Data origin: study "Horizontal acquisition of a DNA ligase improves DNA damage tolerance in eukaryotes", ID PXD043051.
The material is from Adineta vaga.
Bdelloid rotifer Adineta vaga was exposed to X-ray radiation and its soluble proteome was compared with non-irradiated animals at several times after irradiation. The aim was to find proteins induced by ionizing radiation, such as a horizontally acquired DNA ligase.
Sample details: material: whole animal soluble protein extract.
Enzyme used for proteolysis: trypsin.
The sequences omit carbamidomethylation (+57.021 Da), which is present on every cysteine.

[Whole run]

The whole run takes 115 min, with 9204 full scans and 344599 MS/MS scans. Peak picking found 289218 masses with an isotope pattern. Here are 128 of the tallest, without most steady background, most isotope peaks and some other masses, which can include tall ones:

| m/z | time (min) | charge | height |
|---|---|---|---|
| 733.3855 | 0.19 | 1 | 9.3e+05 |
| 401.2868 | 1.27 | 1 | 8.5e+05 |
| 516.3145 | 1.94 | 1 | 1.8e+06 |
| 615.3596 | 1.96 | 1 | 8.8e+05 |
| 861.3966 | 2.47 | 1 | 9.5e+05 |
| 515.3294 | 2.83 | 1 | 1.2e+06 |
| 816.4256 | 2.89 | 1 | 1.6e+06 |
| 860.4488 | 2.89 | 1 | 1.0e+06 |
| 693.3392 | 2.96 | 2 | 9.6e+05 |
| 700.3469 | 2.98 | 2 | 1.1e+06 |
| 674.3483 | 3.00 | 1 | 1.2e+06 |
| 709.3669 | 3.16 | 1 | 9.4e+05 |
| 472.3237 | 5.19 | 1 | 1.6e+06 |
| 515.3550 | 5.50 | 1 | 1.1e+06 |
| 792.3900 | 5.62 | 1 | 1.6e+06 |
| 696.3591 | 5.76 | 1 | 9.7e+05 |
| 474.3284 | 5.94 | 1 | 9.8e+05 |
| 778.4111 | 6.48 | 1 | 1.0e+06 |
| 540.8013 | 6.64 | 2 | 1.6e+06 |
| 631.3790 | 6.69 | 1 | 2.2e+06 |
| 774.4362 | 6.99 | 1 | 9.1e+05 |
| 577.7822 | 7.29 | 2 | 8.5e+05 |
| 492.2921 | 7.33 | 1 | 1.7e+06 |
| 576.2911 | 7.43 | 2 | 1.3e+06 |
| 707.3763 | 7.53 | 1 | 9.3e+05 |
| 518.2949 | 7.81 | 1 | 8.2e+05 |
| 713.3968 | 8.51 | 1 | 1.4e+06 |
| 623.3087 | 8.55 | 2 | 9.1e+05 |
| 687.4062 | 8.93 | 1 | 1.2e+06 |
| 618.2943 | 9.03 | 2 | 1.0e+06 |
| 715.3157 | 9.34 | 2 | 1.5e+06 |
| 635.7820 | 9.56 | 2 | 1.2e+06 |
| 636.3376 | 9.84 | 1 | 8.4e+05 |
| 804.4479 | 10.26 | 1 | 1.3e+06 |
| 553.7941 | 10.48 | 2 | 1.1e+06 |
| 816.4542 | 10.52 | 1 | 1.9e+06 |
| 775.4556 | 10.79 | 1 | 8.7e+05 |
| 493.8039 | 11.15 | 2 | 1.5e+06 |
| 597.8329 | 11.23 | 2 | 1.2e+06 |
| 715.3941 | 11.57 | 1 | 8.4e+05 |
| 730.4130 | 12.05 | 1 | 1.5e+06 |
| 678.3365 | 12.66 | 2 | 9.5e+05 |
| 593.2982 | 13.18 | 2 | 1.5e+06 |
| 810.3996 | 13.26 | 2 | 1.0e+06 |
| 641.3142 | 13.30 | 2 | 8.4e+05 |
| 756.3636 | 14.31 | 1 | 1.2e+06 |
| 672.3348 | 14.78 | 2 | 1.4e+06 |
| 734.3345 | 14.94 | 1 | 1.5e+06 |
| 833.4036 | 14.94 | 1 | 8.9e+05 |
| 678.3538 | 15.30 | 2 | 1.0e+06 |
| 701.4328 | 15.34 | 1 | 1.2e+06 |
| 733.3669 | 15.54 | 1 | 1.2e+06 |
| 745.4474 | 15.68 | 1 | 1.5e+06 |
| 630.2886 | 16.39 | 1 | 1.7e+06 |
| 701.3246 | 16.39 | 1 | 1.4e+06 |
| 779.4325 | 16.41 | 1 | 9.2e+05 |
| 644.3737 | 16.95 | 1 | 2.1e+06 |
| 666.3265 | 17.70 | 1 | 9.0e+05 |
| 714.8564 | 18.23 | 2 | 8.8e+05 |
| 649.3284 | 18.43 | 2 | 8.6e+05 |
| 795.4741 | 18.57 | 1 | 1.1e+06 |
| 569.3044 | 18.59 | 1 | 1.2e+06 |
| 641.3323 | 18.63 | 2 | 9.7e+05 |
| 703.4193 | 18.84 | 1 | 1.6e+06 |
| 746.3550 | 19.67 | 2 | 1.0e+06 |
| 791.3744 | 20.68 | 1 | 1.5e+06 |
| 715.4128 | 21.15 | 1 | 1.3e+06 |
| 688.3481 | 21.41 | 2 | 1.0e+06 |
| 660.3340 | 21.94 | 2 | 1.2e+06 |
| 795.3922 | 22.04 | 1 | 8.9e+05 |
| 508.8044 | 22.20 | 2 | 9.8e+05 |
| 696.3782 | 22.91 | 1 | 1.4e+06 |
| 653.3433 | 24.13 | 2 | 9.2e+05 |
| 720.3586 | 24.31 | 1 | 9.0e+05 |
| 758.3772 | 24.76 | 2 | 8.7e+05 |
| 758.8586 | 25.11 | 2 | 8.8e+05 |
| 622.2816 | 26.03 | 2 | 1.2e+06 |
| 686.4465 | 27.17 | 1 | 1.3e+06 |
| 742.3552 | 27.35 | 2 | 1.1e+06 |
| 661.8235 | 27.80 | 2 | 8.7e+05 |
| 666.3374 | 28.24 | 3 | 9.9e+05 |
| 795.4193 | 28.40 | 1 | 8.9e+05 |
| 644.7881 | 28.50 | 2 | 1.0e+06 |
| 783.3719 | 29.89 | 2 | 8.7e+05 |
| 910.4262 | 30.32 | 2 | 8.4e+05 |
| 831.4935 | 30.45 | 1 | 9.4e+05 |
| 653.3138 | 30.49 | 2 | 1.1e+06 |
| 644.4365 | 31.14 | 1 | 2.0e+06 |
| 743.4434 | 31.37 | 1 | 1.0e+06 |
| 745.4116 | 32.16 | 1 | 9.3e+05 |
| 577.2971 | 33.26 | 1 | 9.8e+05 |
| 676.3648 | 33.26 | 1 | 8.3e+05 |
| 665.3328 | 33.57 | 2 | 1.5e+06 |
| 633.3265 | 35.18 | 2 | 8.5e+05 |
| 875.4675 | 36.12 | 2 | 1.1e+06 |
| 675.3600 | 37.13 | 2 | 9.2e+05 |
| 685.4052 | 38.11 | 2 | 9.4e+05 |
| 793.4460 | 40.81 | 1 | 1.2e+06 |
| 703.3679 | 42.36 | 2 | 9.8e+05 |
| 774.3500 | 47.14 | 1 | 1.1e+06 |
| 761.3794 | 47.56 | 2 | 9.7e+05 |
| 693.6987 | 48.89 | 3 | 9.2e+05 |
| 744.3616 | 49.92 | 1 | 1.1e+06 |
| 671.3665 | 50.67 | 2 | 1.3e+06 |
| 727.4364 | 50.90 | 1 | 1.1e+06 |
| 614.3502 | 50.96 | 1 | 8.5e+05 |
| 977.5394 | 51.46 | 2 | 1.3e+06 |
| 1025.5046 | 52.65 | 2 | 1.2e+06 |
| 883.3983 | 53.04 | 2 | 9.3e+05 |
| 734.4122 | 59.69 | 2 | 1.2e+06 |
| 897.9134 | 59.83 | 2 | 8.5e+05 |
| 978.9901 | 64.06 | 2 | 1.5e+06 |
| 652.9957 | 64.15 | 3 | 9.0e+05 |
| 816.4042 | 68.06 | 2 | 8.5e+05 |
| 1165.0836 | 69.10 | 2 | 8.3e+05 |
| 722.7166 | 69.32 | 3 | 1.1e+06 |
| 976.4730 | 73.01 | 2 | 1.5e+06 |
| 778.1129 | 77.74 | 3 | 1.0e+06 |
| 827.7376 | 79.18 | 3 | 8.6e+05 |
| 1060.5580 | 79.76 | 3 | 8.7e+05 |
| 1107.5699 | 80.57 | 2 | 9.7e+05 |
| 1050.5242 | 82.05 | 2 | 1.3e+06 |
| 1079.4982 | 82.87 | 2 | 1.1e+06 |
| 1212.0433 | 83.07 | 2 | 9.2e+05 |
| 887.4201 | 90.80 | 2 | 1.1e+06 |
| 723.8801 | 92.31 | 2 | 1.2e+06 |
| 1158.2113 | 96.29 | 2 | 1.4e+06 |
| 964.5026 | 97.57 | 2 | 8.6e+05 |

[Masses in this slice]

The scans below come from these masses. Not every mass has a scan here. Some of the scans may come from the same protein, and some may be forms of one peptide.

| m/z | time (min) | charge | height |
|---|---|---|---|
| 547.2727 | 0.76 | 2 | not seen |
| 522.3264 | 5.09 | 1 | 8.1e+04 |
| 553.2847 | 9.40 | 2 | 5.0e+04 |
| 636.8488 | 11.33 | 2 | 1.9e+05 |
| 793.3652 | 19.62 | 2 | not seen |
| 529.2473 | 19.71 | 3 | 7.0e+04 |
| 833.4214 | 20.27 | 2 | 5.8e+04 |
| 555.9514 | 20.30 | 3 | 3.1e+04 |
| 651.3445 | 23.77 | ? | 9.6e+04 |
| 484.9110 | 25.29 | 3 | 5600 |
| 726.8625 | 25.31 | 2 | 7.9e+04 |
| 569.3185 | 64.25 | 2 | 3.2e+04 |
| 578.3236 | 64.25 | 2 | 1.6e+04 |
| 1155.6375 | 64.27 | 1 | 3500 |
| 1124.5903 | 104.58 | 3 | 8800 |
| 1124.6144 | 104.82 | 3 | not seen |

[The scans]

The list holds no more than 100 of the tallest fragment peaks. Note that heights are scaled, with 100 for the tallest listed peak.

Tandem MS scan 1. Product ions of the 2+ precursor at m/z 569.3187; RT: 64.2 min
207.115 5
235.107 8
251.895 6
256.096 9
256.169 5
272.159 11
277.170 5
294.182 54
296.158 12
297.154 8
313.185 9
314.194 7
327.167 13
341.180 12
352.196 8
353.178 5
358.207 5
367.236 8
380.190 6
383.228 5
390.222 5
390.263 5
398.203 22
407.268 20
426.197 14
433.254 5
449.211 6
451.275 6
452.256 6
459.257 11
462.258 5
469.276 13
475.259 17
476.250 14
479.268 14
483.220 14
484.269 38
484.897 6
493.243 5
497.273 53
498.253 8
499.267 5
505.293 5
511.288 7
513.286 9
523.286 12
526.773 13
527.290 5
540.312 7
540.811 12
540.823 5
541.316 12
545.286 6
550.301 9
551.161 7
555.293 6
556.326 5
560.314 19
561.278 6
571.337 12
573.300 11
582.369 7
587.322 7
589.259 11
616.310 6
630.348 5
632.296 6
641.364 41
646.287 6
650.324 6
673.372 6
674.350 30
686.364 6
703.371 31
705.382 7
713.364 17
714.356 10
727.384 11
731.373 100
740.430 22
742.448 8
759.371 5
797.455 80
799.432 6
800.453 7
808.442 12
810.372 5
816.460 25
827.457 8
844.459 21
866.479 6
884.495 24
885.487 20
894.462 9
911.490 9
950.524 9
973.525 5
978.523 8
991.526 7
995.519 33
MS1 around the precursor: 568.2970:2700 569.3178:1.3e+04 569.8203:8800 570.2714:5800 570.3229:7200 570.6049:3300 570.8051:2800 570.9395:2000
Ion assignments: 294.18 -> y(2)+, 407.27 -> y(3)+, 641.36 -> y(5)+, 740.43 -> y(6)+, 797.46 -> y(7)+, 884.50 -> y(8)+, 484.27 -> y(9)++, 540.81 -> y(10)++, 341.18 -> b(4)+, 398.20 -> b(5)+, 497.27 -> b(6)+, 731.37 -> b(8)+, 844.46 -> b(9)+, 991.53 -> b(10)+, 866.48 -> y(8)-H2O+, 475.26 -> y(9)-H2O++, 380.19 -> b(5)-H2O+, 479.27 -> b(6)-H2O+, 550.30 -> b(7)-H2O+, 713.36 -> b(8)-H2O+, 973.53 -> b(10)-H2O+, 313.19 -> a(4)+, 469.28 -> a(6)+, 816.46 -> a(9)+, 560.31 -> p-H2O++, 207.12 -> internal AY-CO, 235.11 -> internal AY, 327.17 -> internal T[Dehydrated]SGV, 541.32 -> y(10)++ 13C
Likeliest peptide: GLT[Dehydrated]SGVAYLFK
Probability: 0.75
Alternatives: GLTS[Dehydrated]GVAYLFK 0.15
Positional isomers that this scan does not fully resolve.

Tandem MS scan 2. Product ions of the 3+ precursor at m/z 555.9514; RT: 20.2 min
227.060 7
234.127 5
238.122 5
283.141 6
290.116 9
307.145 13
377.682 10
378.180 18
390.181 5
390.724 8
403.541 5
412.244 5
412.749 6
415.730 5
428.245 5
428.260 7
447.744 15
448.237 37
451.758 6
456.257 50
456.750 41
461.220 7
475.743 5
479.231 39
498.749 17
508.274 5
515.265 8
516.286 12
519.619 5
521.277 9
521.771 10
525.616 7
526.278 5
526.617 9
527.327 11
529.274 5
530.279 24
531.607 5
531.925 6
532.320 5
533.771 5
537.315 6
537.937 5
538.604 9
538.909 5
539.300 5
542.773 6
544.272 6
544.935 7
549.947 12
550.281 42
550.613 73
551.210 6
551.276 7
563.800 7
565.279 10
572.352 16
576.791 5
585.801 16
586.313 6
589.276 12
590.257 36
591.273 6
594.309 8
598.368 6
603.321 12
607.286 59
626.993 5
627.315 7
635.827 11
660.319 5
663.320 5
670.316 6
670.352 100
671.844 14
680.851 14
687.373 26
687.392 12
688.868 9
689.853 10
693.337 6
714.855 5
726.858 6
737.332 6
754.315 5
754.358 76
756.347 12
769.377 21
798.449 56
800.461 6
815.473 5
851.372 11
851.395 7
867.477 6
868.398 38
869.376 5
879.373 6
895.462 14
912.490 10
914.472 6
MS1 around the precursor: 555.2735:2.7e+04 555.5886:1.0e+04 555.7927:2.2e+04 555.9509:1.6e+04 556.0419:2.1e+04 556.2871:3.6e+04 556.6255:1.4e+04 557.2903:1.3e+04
Ion assignments: 307.15 -> y(2)+, 378.18 -> y(3)+, 479.23 -> y(4)+, 607.29 -> y(5)+, 754.36 -> y(6)+, 377.68 -> y(6)++, 868.40 -> y(7)+, 498.75 -> y(8)++, 670.32 -> y(11)++, 726.86 -> y(12)++, 456.26 -> b(4)+, 670.35 -> b(6)+, 798.45 -> b(7)+, 912.49 -> b(8)+, 456.75 -> b(8)++, 530.28 -> b(9)++, 594.31 -> b(10)++, 290.12 -> y(2)-NH3+, 461.22 -> y(4)-H2O+, 589.28 -> y(5)-H2O+, 590.26 -> y(5)-NH3+, 737.33 -> y(6)-NH3+, 851.37 -> y(7)-NH3+, 537.32 -> b(5)-H2O+, 390.72 -> b(7)-H2O++, 895.46 -> b(8)-NH3+, 447.74 -> b(8)-H2O++, 448.24 -> b(8)-NH3++, 521.28 -> b(9)-H2O++, 521.77 -> b(9)-NH3++, 585.80 -> b(10)-NH3++, 635.83 -> b(11)-H2O++, 671.84 -> b(12)-NH3++, 428.26 -> a(4)+, 549.95 -> p-H2O+++, 550.28 -> p-NH3+++, 550.61 -> p-NH3+++ 13C
Likeliest peptide: GRIEVDKNFQTACK
Probability: 0.99

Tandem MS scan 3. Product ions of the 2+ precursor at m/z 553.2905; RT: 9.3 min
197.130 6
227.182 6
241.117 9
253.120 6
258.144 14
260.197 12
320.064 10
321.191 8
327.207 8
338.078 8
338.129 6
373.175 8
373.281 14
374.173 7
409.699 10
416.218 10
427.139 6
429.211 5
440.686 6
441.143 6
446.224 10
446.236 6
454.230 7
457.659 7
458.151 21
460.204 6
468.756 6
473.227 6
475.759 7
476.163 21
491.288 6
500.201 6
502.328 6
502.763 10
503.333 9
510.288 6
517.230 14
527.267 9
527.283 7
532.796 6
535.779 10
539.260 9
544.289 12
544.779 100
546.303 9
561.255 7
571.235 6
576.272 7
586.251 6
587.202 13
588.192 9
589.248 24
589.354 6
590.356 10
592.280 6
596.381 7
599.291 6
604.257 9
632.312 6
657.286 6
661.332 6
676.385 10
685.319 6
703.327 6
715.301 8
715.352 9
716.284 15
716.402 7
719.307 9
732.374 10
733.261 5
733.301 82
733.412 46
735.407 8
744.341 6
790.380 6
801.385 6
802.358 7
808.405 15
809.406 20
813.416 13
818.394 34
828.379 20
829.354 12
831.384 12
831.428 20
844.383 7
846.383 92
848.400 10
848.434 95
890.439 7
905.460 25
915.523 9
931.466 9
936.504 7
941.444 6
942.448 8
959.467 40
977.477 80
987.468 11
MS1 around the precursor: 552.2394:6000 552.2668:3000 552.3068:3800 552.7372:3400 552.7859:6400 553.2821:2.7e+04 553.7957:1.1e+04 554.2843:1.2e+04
Ion assignments: 260.20 -> y(2)+, 373.28 -> y(3)+, 502.33 -> y(4)+, 589.35 -> y(5)+, 676.39 -> y(6)+, 733.41 -> y(7)+, 848.43 -> y(8)+, 977.48 -> y(9)+, 258.14 -> b(2)+, 373.18 -> b(3)+, 517.23 -> b(5)+, 604.26 -> b(6)+, 733.30 -> b(7)+, 846.38 -> b(8)+, 959.47 -> b(9)+, 241.12 -> b(2)-NH3+, 500.20 -> b(5)-NH3+, 586.25 -> b(6)-H2O+, 828.38 -> b(8)-H2O+, 829.35 -> b(8)-NH3+, 942.45 -> b(9)-NH3+, 818.39 -> a(8)+, 931.47 -> a(9)+, 544.29 -> p-H2O++, 544.78 -> p-NH3++
Likeliest peptide: KEDGSSEILK
Probability: 0.99

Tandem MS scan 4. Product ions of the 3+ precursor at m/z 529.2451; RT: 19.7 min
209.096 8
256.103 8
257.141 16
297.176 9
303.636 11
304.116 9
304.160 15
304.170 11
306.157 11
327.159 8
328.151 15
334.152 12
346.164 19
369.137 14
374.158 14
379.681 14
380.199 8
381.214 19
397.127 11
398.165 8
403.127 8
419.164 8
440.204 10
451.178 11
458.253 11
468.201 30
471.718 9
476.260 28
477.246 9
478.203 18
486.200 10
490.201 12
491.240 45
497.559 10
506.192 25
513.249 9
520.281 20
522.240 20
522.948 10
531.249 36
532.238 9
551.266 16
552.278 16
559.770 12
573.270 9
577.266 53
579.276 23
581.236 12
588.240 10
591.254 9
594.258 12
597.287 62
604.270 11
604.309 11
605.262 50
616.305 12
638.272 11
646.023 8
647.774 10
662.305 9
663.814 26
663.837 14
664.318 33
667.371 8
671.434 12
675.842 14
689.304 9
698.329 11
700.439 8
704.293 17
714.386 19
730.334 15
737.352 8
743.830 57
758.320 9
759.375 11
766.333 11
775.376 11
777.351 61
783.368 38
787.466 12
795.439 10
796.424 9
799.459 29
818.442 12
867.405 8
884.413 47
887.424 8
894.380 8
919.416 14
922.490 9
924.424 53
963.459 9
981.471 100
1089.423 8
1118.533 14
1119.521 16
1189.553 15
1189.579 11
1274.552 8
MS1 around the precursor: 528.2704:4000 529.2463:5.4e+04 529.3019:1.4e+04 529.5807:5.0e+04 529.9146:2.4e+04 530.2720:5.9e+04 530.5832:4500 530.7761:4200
Ion assignments: 381.21 -> y(3)+, 597.29 -> y(5)+, 783.37 -> y(6)+, 884.41 -> y(7)+, 981.47 -> y(8)+, 491.24 -> y(8)++, 1118.53 -> y(9)+, 559.77 -> y(9)++, 1189.55 -> y(10)+, 663.81 -> y(11)++, 743.83 -> y(12)++, 468.20 -> b(4)+, 605.26 -> b(5)+, 579.28 -> y(5)-H2O+, 766.33 -> y(6)-NH3+, 963.46 -> y(8)-H2O+, 594.26 -> b(10)-H2O++, 1274.55 -> b(11)-H2O+, 577.27 -> a(5)+, 304.12 -> internal SES, 306.16 -> internal AHP, 346.16 -> internal HAH, 369.14 -> internal CHA, 506.19 -> internal CHAH, 664.32 -> y(11)++ 13C
Likeliest peptide: VCHAHPTWSESFK
Probability: 0.99

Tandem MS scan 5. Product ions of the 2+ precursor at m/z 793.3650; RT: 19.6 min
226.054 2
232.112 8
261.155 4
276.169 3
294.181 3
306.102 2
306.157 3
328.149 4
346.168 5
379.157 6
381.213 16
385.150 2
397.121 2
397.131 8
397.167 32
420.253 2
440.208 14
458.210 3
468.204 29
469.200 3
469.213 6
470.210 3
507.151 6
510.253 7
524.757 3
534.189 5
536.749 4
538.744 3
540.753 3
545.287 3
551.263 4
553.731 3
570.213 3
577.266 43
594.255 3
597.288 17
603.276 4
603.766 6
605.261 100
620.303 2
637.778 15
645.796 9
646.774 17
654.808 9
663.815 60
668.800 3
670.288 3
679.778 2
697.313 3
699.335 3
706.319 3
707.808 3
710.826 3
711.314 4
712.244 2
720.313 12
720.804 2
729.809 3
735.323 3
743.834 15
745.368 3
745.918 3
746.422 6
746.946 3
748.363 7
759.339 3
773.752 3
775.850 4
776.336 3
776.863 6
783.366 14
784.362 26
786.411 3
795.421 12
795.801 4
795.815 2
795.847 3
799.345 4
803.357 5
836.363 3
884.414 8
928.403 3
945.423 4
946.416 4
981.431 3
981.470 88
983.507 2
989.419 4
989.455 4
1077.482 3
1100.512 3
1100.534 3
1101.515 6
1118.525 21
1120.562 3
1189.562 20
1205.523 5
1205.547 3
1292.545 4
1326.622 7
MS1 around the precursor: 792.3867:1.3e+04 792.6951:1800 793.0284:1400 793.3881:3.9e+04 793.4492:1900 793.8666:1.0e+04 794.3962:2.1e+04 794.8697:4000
Same neutral mass as scan 4, in a different charge state and at about the same time. Recurring here: scan 4's y(5)+, y(6)+, y(7)+, y(8)+, y(9)+, y(10)+, y(11)++ and y(12)++.
Ion assignments: 294.18 -> y(2)+, 381.21 -> y(3)+, 510.25 -> y(4)+, 597.29 -> y(5)+, 783.37 -> y(6)+, 884.41 -> y(7)+, 981.47 -> y(8)+, 1118.53 -> y(9)+, 1189.56 -> y(10)+, 1326.62 -> y(11)+, 663.82 -> y(11)++, 743.83 -> y(12)++, 397.17 -> b(3)+, 468.20 -> b(4)+, 605.26 -> b(5)+, 803.36 -> b(7)+, 538.74 -> b(9)++, 1205.52 -> b(10)+, 1292.55 -> b(11)+, 646.77 -> b(11)++, 720.31 -> b(12)++, 276.17 -> y(2)-H2O+, 1100.51 -> y(9)-H2O+, 654.81 -> y(11)-H2O++, 735.32 -> y(12)-NH3++, 379.16 -> b(3)-H2O+, 594.26 -> b(10)-H2O++, 637.78 -> b(11)-H2O++, 711.31 -> b(12)-H2O++, 232.11 -> a(2)+, 440.21 -> a(4)+, 577.27 -> a(5)+, 784.36 -> p-H2O++, 306.16 -> internal AHP
Likeliest peptide: VCHAHPTWSESFK
Probability: 0.99

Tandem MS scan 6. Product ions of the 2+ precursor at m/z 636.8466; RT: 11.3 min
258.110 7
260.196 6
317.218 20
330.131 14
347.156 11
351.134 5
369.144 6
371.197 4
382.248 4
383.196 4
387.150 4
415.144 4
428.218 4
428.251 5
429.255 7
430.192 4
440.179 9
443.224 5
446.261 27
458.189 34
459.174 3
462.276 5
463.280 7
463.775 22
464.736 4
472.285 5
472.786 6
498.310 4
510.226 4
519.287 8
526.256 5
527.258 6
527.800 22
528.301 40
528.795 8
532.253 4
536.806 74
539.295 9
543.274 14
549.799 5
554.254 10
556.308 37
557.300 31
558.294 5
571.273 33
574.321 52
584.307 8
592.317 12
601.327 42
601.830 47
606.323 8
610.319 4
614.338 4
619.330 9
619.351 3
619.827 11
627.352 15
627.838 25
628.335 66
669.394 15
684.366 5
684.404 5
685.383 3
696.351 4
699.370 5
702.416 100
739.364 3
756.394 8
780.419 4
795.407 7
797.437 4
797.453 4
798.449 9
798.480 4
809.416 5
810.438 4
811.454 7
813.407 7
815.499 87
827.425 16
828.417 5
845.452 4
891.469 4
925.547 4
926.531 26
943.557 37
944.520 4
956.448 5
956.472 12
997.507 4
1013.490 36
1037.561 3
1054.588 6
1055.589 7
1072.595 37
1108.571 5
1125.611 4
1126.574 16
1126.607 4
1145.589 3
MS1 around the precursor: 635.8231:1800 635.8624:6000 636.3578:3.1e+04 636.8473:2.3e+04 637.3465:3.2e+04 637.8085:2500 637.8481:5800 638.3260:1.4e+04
Ion assignments: 260.20 -> y(2)+, 317.22 -> y(3)+, 446.26 -> y(4)+, 574.32 -> y(5)+, 702.42 -> y(6)+, 815.50 -> y(7)+, 943.56 -> y(8)+, 472.29 -> y(8)++, 1072.60 -> y(9)+, 536.81 -> y(9)++, 601.33 -> y(10)++, 330.13 -> b(3)+, 458.19 -> b(4)+, 571.27 -> b(5)+, 699.37 -> b(6)+, 827.43 -> b(7)+, 956.47 -> b(8)+, 1013.49 -> b(9)+, 1126.57 -> b(10)+, 428.25 -> y(4)-H2O+, 556.31 -> y(5)-H2O+, 557.30 -> y(5)-NH3+, 684.40 -> y(6)-H2O+, 685.38 -> y(6)-NH3+, 798.48 -> y(7)-NH3+, 925.55 -> y(8)-H2O+, 926.53 -> y(8)-NH3+, 463.28 -> y(8)-H2O++, 463.78 -> y(8)-NH3++, 1054.59 -> y(9)-H2O+, 527.80 -> y(9)-H2O++, 592.32 -> y(10)-H2O++, 440.18 -> b(4)-H2O+, 809.42 -> b(7)-H2O+, 1108.57 -> b(10)-H2O+, 430.19 -> a(4)+, 627.84 -> p-H2O++, 628.34 -> p-NH3++, 258.11 -> internal EQ, 369.14 -> internal EEQ-H2O, 387.15 -> internal EEQ, 443.22 -> internal KQEG, 601.83 -> y(10)++ 13C, 1055.59 -> y(9)-H2O+ 13C
Likeliest peptide: AEEQLKQEGIK
Probability: 0.99

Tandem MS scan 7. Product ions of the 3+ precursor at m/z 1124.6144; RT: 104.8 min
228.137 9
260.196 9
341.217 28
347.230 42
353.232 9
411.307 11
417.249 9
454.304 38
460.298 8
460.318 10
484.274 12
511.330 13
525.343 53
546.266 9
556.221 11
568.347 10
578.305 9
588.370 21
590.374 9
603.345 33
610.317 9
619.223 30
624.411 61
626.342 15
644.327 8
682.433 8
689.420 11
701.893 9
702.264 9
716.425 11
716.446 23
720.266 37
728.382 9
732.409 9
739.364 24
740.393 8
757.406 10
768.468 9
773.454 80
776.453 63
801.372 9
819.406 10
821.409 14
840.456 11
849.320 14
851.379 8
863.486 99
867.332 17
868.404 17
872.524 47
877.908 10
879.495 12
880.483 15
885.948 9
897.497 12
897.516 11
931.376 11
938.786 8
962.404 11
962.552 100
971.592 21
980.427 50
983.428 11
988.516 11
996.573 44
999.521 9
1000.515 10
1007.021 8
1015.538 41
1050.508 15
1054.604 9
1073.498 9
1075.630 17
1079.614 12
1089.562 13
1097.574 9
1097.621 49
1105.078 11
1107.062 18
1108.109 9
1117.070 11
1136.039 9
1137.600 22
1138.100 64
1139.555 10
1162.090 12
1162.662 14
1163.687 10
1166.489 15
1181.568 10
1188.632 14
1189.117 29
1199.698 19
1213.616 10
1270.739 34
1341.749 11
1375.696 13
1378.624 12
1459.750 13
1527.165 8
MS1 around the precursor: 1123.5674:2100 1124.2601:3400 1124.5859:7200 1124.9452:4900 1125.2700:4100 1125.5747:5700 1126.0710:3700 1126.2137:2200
Ion assignments: -
Likeliest peptide: no confident match

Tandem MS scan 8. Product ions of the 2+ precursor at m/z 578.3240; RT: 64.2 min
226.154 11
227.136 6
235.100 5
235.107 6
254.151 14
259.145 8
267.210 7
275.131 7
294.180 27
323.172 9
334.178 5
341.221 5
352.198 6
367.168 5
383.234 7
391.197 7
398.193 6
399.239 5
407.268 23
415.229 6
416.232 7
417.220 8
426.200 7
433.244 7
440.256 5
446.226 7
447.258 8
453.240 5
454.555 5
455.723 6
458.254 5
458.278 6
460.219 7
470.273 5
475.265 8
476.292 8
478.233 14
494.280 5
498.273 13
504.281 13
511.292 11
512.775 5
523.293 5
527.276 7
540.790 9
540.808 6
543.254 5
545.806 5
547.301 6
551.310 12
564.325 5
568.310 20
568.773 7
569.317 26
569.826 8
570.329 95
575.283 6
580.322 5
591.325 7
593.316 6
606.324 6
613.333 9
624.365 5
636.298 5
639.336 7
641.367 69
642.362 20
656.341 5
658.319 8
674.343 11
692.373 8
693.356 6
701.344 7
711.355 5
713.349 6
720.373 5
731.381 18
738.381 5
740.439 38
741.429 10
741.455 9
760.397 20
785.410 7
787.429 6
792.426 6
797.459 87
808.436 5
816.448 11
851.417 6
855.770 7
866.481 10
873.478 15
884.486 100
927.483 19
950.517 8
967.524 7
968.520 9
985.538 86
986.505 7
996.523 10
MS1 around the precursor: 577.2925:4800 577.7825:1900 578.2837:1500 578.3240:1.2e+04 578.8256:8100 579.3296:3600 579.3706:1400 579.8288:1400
Ion assignments: 294.18 -> y(2)+, 407.27 -> y(3)+, 570.33 -> y(4)+, 641.37 -> y(5)+, 740.44 -> y(6)+, 797.46 -> y(7)+, 399.24 -> y(7)++, 884.49 -> y(8)+, 985.54 -> y(9)+, 866.48 -> y(8)-H2O+, 967.52 -> y(9)-H2O+, 968.52 -> y(9)-NH3+, 540.81 -> y(10)-H2O++, 254.15 -> b(3)-H2O+, 568.31 -> b(7)-H2O+, 731.38 -> b(8)-H2O+, 569.32 -> p-H2O++, 235.11 -> internal AY, 334.18 -> internal VAY, 391.20 -> internal GVAY, 447.26 -> internal VAYL
Likeliest peptide: GLTSGVAYLFK
Probability: 0.99

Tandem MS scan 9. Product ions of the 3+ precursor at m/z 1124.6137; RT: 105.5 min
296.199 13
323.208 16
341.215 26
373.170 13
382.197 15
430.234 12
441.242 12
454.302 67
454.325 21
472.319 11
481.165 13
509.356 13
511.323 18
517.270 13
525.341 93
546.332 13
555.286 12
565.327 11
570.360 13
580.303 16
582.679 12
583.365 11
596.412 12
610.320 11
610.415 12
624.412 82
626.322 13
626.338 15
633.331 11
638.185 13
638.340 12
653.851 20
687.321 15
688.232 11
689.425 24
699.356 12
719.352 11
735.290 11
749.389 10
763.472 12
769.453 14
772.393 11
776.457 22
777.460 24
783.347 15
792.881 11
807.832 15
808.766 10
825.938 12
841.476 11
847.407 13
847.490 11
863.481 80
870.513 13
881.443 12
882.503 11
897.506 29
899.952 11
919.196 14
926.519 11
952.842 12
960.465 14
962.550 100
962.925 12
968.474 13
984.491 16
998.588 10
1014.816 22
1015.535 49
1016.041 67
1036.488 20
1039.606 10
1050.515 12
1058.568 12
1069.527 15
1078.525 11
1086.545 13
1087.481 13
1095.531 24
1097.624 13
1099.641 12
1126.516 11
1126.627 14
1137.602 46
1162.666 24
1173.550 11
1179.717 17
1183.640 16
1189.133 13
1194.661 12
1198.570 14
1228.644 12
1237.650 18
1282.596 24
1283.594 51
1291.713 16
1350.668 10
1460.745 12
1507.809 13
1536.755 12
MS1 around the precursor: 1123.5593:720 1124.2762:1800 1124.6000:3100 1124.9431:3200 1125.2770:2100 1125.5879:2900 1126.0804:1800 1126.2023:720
Ion assignments: -
Likeliest peptide: unknown

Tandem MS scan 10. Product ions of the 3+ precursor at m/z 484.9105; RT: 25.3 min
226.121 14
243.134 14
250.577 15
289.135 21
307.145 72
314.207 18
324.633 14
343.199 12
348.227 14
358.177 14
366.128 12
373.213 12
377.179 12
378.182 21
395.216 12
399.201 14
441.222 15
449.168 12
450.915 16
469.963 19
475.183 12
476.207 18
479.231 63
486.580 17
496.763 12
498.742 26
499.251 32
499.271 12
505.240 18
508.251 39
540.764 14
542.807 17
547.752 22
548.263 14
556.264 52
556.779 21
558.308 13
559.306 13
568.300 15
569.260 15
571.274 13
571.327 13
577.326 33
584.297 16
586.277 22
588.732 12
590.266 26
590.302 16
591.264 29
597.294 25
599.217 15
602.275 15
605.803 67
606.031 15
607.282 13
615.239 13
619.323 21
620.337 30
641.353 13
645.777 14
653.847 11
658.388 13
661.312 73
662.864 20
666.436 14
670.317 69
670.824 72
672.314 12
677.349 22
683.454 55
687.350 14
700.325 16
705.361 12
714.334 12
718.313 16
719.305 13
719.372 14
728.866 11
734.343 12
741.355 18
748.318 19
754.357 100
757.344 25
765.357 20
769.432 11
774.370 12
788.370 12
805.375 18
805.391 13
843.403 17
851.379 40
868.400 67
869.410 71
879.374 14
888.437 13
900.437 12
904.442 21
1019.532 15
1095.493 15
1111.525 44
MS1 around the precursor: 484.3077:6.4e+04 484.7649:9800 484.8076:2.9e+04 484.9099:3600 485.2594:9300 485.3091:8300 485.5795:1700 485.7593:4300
Compared with scan 2, this peptide measures about 213.12 Da lighter. Shared peaks include that scan's y(2)+, y(3)+, y(4)+, y(5)+, y(6)+, y(7)+, y(8)++ and y(11)++. Moved by the same mass: that scan's b(4)+ to 243.13 (b(2)+ here).
Ion assignments: 307.15 -> y(2)+, 378.18 -> y(3)+, 479.23 -> y(4)+, 607.28 -> y(5)+, 754.36 -> y(6)+, 868.40 -> y(7)+, 498.74 -> y(8)++, 1111.53 -> y(9)+, 556.26 -> y(9)++, 605.80 -> y(10)++, 670.32 -> y(11)++, 243.13 -> b(2)+, 289.14 -> y(2)-H2O+, 590.27 -> y(5)-NH3+, 851.38 -> y(7)-NH3+, 547.75 -> y(9)-NH3++, 597.29 -> y(10)-NH3++, 661.31 -> y(11)-H2O++, 568.30 -> b(5)-NH3+, 314.21 -> a(3)+, 343.20 -> internal VDK, 505.24 -> internal DKNF, 670.82 -> y(11)++ 13C, 869.41 -> y(7)+ 13C
Likeliest peptide: IEVDKNFQTACK
Probability: 0.99

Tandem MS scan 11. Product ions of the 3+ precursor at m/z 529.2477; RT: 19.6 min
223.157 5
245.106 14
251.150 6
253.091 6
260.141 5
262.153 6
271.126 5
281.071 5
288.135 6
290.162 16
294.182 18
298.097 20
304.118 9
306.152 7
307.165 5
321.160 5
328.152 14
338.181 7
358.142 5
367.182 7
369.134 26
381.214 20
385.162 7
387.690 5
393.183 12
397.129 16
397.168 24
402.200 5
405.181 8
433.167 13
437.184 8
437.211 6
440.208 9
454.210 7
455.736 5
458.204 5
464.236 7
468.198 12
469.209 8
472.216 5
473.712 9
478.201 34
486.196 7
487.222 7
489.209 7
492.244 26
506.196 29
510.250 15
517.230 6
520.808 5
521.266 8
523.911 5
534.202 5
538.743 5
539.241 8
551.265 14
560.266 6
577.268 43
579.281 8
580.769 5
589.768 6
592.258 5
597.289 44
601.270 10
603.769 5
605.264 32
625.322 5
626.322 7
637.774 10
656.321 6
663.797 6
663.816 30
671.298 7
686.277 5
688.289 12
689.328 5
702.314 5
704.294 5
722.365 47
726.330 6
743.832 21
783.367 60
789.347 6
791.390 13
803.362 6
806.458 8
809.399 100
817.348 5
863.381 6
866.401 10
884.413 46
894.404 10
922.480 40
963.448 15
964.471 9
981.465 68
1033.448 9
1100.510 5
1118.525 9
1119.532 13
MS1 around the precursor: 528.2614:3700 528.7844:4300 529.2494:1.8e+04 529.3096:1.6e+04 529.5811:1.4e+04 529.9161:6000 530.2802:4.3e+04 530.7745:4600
Same neutral mass as scan 5, in a different charge state and at about the same time. Shared peaks include that scan's y(4)+, y(5)+, y(6)+, y(7)+, y(8)+, y(9)+, y(11)++ and y(12)++.
Ion assignments: 294.18 -> y(2)+, 381.21 -> y(3)+, 510.25 -> y(4)+, 597.29 -> y(5)+, 783.37 -> y(6)+, 884.41 -> y(7)+, 981.47 -> y(8)+, 1118.53 -> y(9)+, 663.82 -> y(11)++, 743.83 -> y(12)++, 397.17 -> b(3)+, 468.20 -> b(4)+, 605.26 -> b(5)+, 702.31 -> b(6)+, 803.36 -> b(7)+, 538.74 -> b(9)++, 492.24 -> y(4)-H2O+, 579.28 -> y(5)-H2O+, 866.40 -> y(7)-H2O+, 963.45 -> y(8)-H2O+, 1100.51 -> y(9)-H2O+, 393.18 -> b(7)-H2O++, 637.77 -> b(11)-H2O++, 440.21 -> a(4)+, 577.27 -> a(5)+, 369.13 -> internal CHA, 472.22 -> internal PTWS, 506.20 -> internal CHAH, 688.29 -> internal PTWSES
Likeliest peptide: VCHAHPTWSESFK
Probability: 0.99

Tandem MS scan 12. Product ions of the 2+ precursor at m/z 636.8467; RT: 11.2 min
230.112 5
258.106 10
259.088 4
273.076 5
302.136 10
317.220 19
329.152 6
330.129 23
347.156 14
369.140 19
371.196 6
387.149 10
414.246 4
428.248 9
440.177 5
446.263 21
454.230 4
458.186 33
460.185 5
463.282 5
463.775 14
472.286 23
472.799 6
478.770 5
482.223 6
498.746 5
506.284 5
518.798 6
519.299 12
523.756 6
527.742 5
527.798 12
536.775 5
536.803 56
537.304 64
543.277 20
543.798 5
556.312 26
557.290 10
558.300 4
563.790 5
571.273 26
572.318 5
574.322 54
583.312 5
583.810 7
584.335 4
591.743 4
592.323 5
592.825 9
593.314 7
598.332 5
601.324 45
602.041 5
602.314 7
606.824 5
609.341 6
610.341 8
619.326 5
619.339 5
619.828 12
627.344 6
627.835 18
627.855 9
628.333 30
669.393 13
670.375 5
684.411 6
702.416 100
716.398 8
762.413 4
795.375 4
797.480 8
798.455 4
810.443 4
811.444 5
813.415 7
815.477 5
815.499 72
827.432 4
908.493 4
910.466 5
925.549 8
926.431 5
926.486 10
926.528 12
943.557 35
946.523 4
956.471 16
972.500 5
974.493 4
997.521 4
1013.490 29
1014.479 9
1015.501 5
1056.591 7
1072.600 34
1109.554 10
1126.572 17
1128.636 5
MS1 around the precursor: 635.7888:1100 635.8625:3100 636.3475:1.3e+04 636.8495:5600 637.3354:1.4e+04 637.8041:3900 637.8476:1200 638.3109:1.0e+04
The same precursor as scan 6 and at about the same time. The peaks in common include that scan's y(5)+, y(6)+, y(7)+, y(8)+, y(8)++, y(9)+, y(9)++ and y(10)++.
Ion assignments: 317.22 -> y(3)+, 446.26 -> y(4)+, 574.32 -> y(5)+, 702.42 -> y(6)+, 815.50 -> y(7)+, 943.56 -> y(8)+, 472.29 -> y(8)++, 1072.60 -> y(9)+, 536.80 -> y(9)++, 601.32 -> y(10)++, 330.13 -> b(3)+, 458.19 -> b(4)+, 571.27 -> b(5)+, 827.43 -> b(7)+, 956.47 -> b(8)+, 1013.49 -> b(9)+, 1126.57 -> b(10)+, 563.79 -> b(10)++, 428.25 -> y(4)-H2O+, 556.31 -> y(5)-H2O+, 557.29 -> y(5)-NH3+, 684.41 -> y(6)-H2O+, 797.48 -> y(7)-H2O+, 925.55 -> y(8)-H2O+, 926.53 -> y(8)-NH3+, 463.28 -> y(8)-H2O++, 463.78 -> y(8)-NH3++, 527.80 -> y(9)-H2O++, 592.32 -> y(10)-H2O++, 440.18 -> b(4)-H2O+, 1109.55 -> b(10)-NH3+, 302.14 -> a(3)+, 543.28 -> a(5)+, 627.84 -> p-H2O++, 628.33 -> p-NH3++, 230.11 -> internal EQ-CO, 258.11 -> internal EQ, 369.14 -> internal EEQ-H2O, 371.20 -> internal EQL, 387.15 -> internal EEQ, 537.30 -> y(9)++ 13C
Likeliest peptide: AEEQLKQEGIK
Probability: 0.99

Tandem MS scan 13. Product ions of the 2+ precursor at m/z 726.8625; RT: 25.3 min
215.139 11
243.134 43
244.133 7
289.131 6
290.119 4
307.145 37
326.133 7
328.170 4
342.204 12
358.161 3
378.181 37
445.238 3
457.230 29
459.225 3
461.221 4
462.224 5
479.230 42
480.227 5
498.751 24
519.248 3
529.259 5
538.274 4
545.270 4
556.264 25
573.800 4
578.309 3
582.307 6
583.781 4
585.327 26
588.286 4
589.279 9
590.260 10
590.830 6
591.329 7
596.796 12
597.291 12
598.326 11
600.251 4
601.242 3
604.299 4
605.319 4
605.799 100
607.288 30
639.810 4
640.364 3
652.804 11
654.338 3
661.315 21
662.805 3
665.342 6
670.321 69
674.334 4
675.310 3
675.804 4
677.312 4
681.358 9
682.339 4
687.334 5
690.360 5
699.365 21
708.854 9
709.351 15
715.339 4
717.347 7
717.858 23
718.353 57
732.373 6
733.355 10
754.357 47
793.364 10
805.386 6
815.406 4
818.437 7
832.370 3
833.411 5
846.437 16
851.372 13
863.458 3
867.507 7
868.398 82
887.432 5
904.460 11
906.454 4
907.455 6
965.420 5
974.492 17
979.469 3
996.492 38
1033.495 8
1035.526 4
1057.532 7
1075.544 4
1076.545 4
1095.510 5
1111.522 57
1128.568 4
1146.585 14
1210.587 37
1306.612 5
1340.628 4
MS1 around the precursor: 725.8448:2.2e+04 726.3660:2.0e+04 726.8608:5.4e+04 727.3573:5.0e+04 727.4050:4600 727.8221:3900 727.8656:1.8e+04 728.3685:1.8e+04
Same neutral mass as scan 10, in a different charge state and at about the same time. Shared peaks include that scan's y(5)+, y(6)+, y(7)+, y(8)++, y(9)+, y(9)++, y(10)++ and y(11)++.
Ion assignments: 307.15 -> y(2)+, 378.18 -> y(3)+, 479.23 -> y(4)+, 607.29 -> y(5)+, 754.36 -> y(6)+, 868.40 -> y(7)+, 996.49 -> y(8)+, 498.75 -> y(8)++, 1111.52 -> y(9)+, 556.26 -> y(9)++, 1210.59 -> y(10)+, 605.80 -> y(10)++, 670.32 -> y(11)++, 243.13 -> b(2)+, 342.20 -> b(3)+, 457.23 -> b(4)+, 585.33 -> b(5)+, 699.37 -> b(6)+, 846.44 -> b(7)+, 974.49 -> b(8)+, 1075.54 -> b(9)+, 538.27 -> b(9)++, 1146.59 -> b(10)+, 573.80 -> b(10)++, 1306.61 -> b(11)+, 289.13 -> y(2)-H2O+, 290.12 -> y(2)-NH3+, 461.22 -> y(4)-H2O+, 589.28 -> y(5)-H2O+, 590.26 -> y(5)-NH3+, 851.37 -> y(7)-NH3+, 979.47 -> y(8)-NH3+, 596.80 -> y(10)-H2O++, 597.29 -> y(10)-NH3++, 661.32 -> y(11)-H2O++, 681.36 -> b(6)-H2O+, 682.34 -> b(6)-NH3+, 1057.53 -> b(9)-H2O+, 1128.57 -> b(10)-H2O+, 215.14 -> a(2)+, 818.44 -> a(7)+, 717.86 -> p-H2O++, 718.35 -> p-NH3++, 1076.55 -> b(9)+ 13C
Likeliest peptide: IEVDKNFQTACK
Probability: 0.99

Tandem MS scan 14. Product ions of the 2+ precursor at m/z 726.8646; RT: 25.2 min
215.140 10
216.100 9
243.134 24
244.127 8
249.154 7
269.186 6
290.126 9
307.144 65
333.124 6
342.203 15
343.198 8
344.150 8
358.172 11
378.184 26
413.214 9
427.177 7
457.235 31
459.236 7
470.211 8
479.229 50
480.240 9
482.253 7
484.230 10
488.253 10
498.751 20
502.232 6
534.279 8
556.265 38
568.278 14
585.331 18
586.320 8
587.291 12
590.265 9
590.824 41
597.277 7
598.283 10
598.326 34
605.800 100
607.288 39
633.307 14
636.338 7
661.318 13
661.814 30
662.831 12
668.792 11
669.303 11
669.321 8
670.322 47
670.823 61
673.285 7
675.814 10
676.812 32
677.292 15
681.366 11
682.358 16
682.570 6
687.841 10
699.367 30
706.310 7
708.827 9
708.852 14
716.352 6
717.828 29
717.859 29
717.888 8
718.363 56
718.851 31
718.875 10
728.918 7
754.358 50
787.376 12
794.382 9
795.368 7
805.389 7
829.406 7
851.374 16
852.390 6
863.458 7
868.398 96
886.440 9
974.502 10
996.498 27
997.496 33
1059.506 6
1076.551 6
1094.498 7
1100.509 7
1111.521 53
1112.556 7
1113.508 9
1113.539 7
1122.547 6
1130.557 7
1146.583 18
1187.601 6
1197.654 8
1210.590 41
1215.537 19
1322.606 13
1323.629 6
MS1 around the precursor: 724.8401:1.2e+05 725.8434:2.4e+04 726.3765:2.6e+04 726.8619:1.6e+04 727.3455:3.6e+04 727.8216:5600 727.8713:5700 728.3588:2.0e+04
Same precursor as scan 13 and at about the same time. Shared peaks include scan 13's y(7)+, y(8)+, y(8)++, y(9)+, y(9)++, y(10)+, y(10)++ and y(11)++.
Ion assignments: 307.14 -> y(2)+, 378.18 -> y(3)+, 479.23 -> y(4)+, 607.29 -> y(5)+, 754.36 -> y(6)+, 868.40 -> y(7)+, 996.50 -> y(8)+, 498.75 -> y(8)++, 1111.52 -> y(9)+, 556.27 -> y(9)++, 1210.59 -> y(10)+, 605.80 -> y(10)++, 670.32 -> y(11)++, 243.13 -> b(2)+, 342.20 -> b(3)+, 457.24 -> b(4)+, 585.33 -> b(5)+, 699.37 -> b(6)+, 974.50 -> b(8)+, 1146.58 -> b(10)+, 590.27 -> y(5)-NH3+, 851.37 -> y(7)-NH3+, 1094.50 -> y(9)-NH3+, 1322.61 -> y(11)-NH3+, 661.32 -> y(11)-H2O++, 661.81 -> y(11)-NH3++, 829.41 -> b(7)-NH3+, 215.14 -> a(2)+, 717.86 -> p-H2O++, 333.12 -> internal TAC, 343.20 -> internal VDK, 358.17 -> internal DKN, 670.82 -> y(11)++ 13C, 997.50 -> y(8)+ 13C
Likeliest peptide: IEVDKNFQTACK
Probability: 0.99

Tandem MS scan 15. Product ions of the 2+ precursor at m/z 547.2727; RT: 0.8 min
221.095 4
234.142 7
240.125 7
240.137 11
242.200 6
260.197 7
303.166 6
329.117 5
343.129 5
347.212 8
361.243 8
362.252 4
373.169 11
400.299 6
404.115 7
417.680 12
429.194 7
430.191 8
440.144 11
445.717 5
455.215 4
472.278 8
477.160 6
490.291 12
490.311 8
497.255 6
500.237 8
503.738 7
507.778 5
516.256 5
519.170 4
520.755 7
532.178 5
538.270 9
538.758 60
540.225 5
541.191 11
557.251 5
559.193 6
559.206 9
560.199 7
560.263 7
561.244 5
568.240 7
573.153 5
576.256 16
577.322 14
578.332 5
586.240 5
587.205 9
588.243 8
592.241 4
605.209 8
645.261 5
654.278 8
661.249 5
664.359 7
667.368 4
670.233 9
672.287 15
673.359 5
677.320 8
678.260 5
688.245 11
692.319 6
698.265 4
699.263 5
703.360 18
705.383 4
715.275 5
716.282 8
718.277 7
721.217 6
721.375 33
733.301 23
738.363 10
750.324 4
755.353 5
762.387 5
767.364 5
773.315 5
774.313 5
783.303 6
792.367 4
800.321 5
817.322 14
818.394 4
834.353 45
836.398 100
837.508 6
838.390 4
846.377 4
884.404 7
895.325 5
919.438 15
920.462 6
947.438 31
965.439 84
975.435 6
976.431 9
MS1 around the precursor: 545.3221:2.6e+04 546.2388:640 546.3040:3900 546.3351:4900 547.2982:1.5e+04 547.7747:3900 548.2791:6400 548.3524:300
Ion assignments: 260.20 -> y(2)+, 361.24 -> y(3)+, 490.29 -> y(4)+, 577.32 -> y(5)+, 664.36 -> y(6)+, 721.38 -> y(7)+, 836.40 -> y(8)+, 965.44 -> y(9)+, 373.17 -> b(3)+, 430.19 -> b(4)+, 733.30 -> b(7)+, 834.35 -> b(8)+, 417.68 -> b(8)++, 947.44 -> b(9)+, 472.28 -> y(4)-H2O+, 703.36 -> y(7)-H2O+, 818.39 -> y(8)-H2O+, 240.14 -> b(2)-H2O+, 586.24 -> b(6)-H2O+, 715.28 -> b(7)-H2O+, 716.28 -> b(7)-NH3+, 817.32 -> b(8)-NH3+, 919.44 -> a(9)+, 538.27 -> p-H2O++, 538.76 -> p-NH3++
Likeliest peptide: KEDGSSETLK
Probability: 0.99

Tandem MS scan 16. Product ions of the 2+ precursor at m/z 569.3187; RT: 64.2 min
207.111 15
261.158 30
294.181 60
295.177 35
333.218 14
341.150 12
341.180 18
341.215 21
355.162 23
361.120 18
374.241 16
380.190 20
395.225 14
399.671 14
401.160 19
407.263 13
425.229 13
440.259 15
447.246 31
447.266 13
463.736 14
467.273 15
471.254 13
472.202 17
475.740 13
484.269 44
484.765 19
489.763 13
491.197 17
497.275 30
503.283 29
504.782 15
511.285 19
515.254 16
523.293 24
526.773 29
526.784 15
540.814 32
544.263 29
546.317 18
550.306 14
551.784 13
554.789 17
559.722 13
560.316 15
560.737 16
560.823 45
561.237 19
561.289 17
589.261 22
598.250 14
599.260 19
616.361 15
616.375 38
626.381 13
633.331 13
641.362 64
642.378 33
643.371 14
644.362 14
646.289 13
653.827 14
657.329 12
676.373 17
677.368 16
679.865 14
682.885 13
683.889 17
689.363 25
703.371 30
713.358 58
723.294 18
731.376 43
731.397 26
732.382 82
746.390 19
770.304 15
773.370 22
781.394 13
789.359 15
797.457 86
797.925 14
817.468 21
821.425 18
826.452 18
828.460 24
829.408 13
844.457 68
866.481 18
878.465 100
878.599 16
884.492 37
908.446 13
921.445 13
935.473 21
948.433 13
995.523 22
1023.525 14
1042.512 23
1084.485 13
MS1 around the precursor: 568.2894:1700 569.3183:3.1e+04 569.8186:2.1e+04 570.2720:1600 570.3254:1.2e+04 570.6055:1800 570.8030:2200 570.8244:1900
Relative to scan 8, the neutral mass is about 18.01 Da lighter. Shared peaks include that scan's y(2)+, y(3)+, y(5)+, y(7)+ and y(8)+.
Ion assignments: 294.18 -> y(2)+, 407.26 -> y(3)+, 641.36 -> y(5)+, 797.46 -> y(7)+, 884.49 -> y(8)+, 484.27 -> y(9)++, 540.81 -> y(10)++, 341.18 -> b(4)+, 497.28 -> b(6)+, 731.38 -> b(8)+, 844.46 -> b(9)+, 866.48 -> y(8)-H2O+, 380.19 -> b(5)-H2O+, 550.31 -> b(7)-H2O+, 713.36 -> b(8)-H2O+, 826.45 -> b(9)-H2O+, 560.32 -> p-H2O++
Likeliest peptide: GLT[Dehydrated]SGVAYLFK
Probability: 0.85
Alternatives: something else 0.15

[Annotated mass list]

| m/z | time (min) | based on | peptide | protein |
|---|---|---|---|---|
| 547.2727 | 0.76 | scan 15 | KEDGSSETLK | a variant or close relative of Dihydrolipoyl dehydrogenase (A0A818SA88) |
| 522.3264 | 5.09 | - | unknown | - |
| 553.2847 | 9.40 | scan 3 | KEDGSSEILK | a variant or close relative of Dihydrolipoyl dehydrogenase (A0A818SA88) |
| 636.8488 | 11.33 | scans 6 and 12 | AEEQLKQEGIK | a variant or close relative of Dihydrolipoyl dehydrogenase (A0A818SA88) |
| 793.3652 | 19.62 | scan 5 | VCHAHPTWSESFK | a variant or close relative of Dihydrolipoyl dehydrogenase (A0A818SA88) |
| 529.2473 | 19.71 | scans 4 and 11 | VCHAHPTWSESFK | a variant or close relative of Dihydrolipoyl dehydrogenase (A0A818SA88) |
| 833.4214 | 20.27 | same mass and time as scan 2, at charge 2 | GRIEVDKNFQTACK | a variant or close relative of Dihydrolipoyl dehydrogenase (A0A818SA88) |
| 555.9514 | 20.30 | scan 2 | GRIEVDKNFQTACK | a variant or close relative of Dihydrolipoyl dehydrogenase (A0A818SA88) |
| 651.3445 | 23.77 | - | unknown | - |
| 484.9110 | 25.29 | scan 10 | IEVDKNFQTACK | a variant or close relative of Dihydrolipoyl dehydrogenase (A0A818SA88) |
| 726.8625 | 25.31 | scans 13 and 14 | IEVDKNFQTACK | a variant or close relative of Dihydrolipoyl dehydrogenase (A0A818SA88) |
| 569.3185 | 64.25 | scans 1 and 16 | GLT[Dehydrated]SGVAYLFK | a variant or close relative of Dihydrolipoyl dehydrogenase (A0A818SA88) |
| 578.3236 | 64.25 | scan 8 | GLTSGVAYLFK | a variant or close relative of Dihydrolipoyl dehydrogenase (A0A818SA88) |
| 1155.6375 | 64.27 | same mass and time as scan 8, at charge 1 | GLTSGVAYLFK | a variant or close relative of Dihydrolipoyl dehydrogenase (A0A818SA88) |
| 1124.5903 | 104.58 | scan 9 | unknown | - |
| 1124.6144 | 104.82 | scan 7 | unknown | - |

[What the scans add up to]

- Scans 1, 2, 3, 4, 5, 6, 8, 10, 11, 12, 13, 14, 15 and 16: 7 peptides of Dihydrolipoyl dehydrogenase (OXD698_LOCUS9951, A0A818SA88, Adineta steineri) or of its close relatives.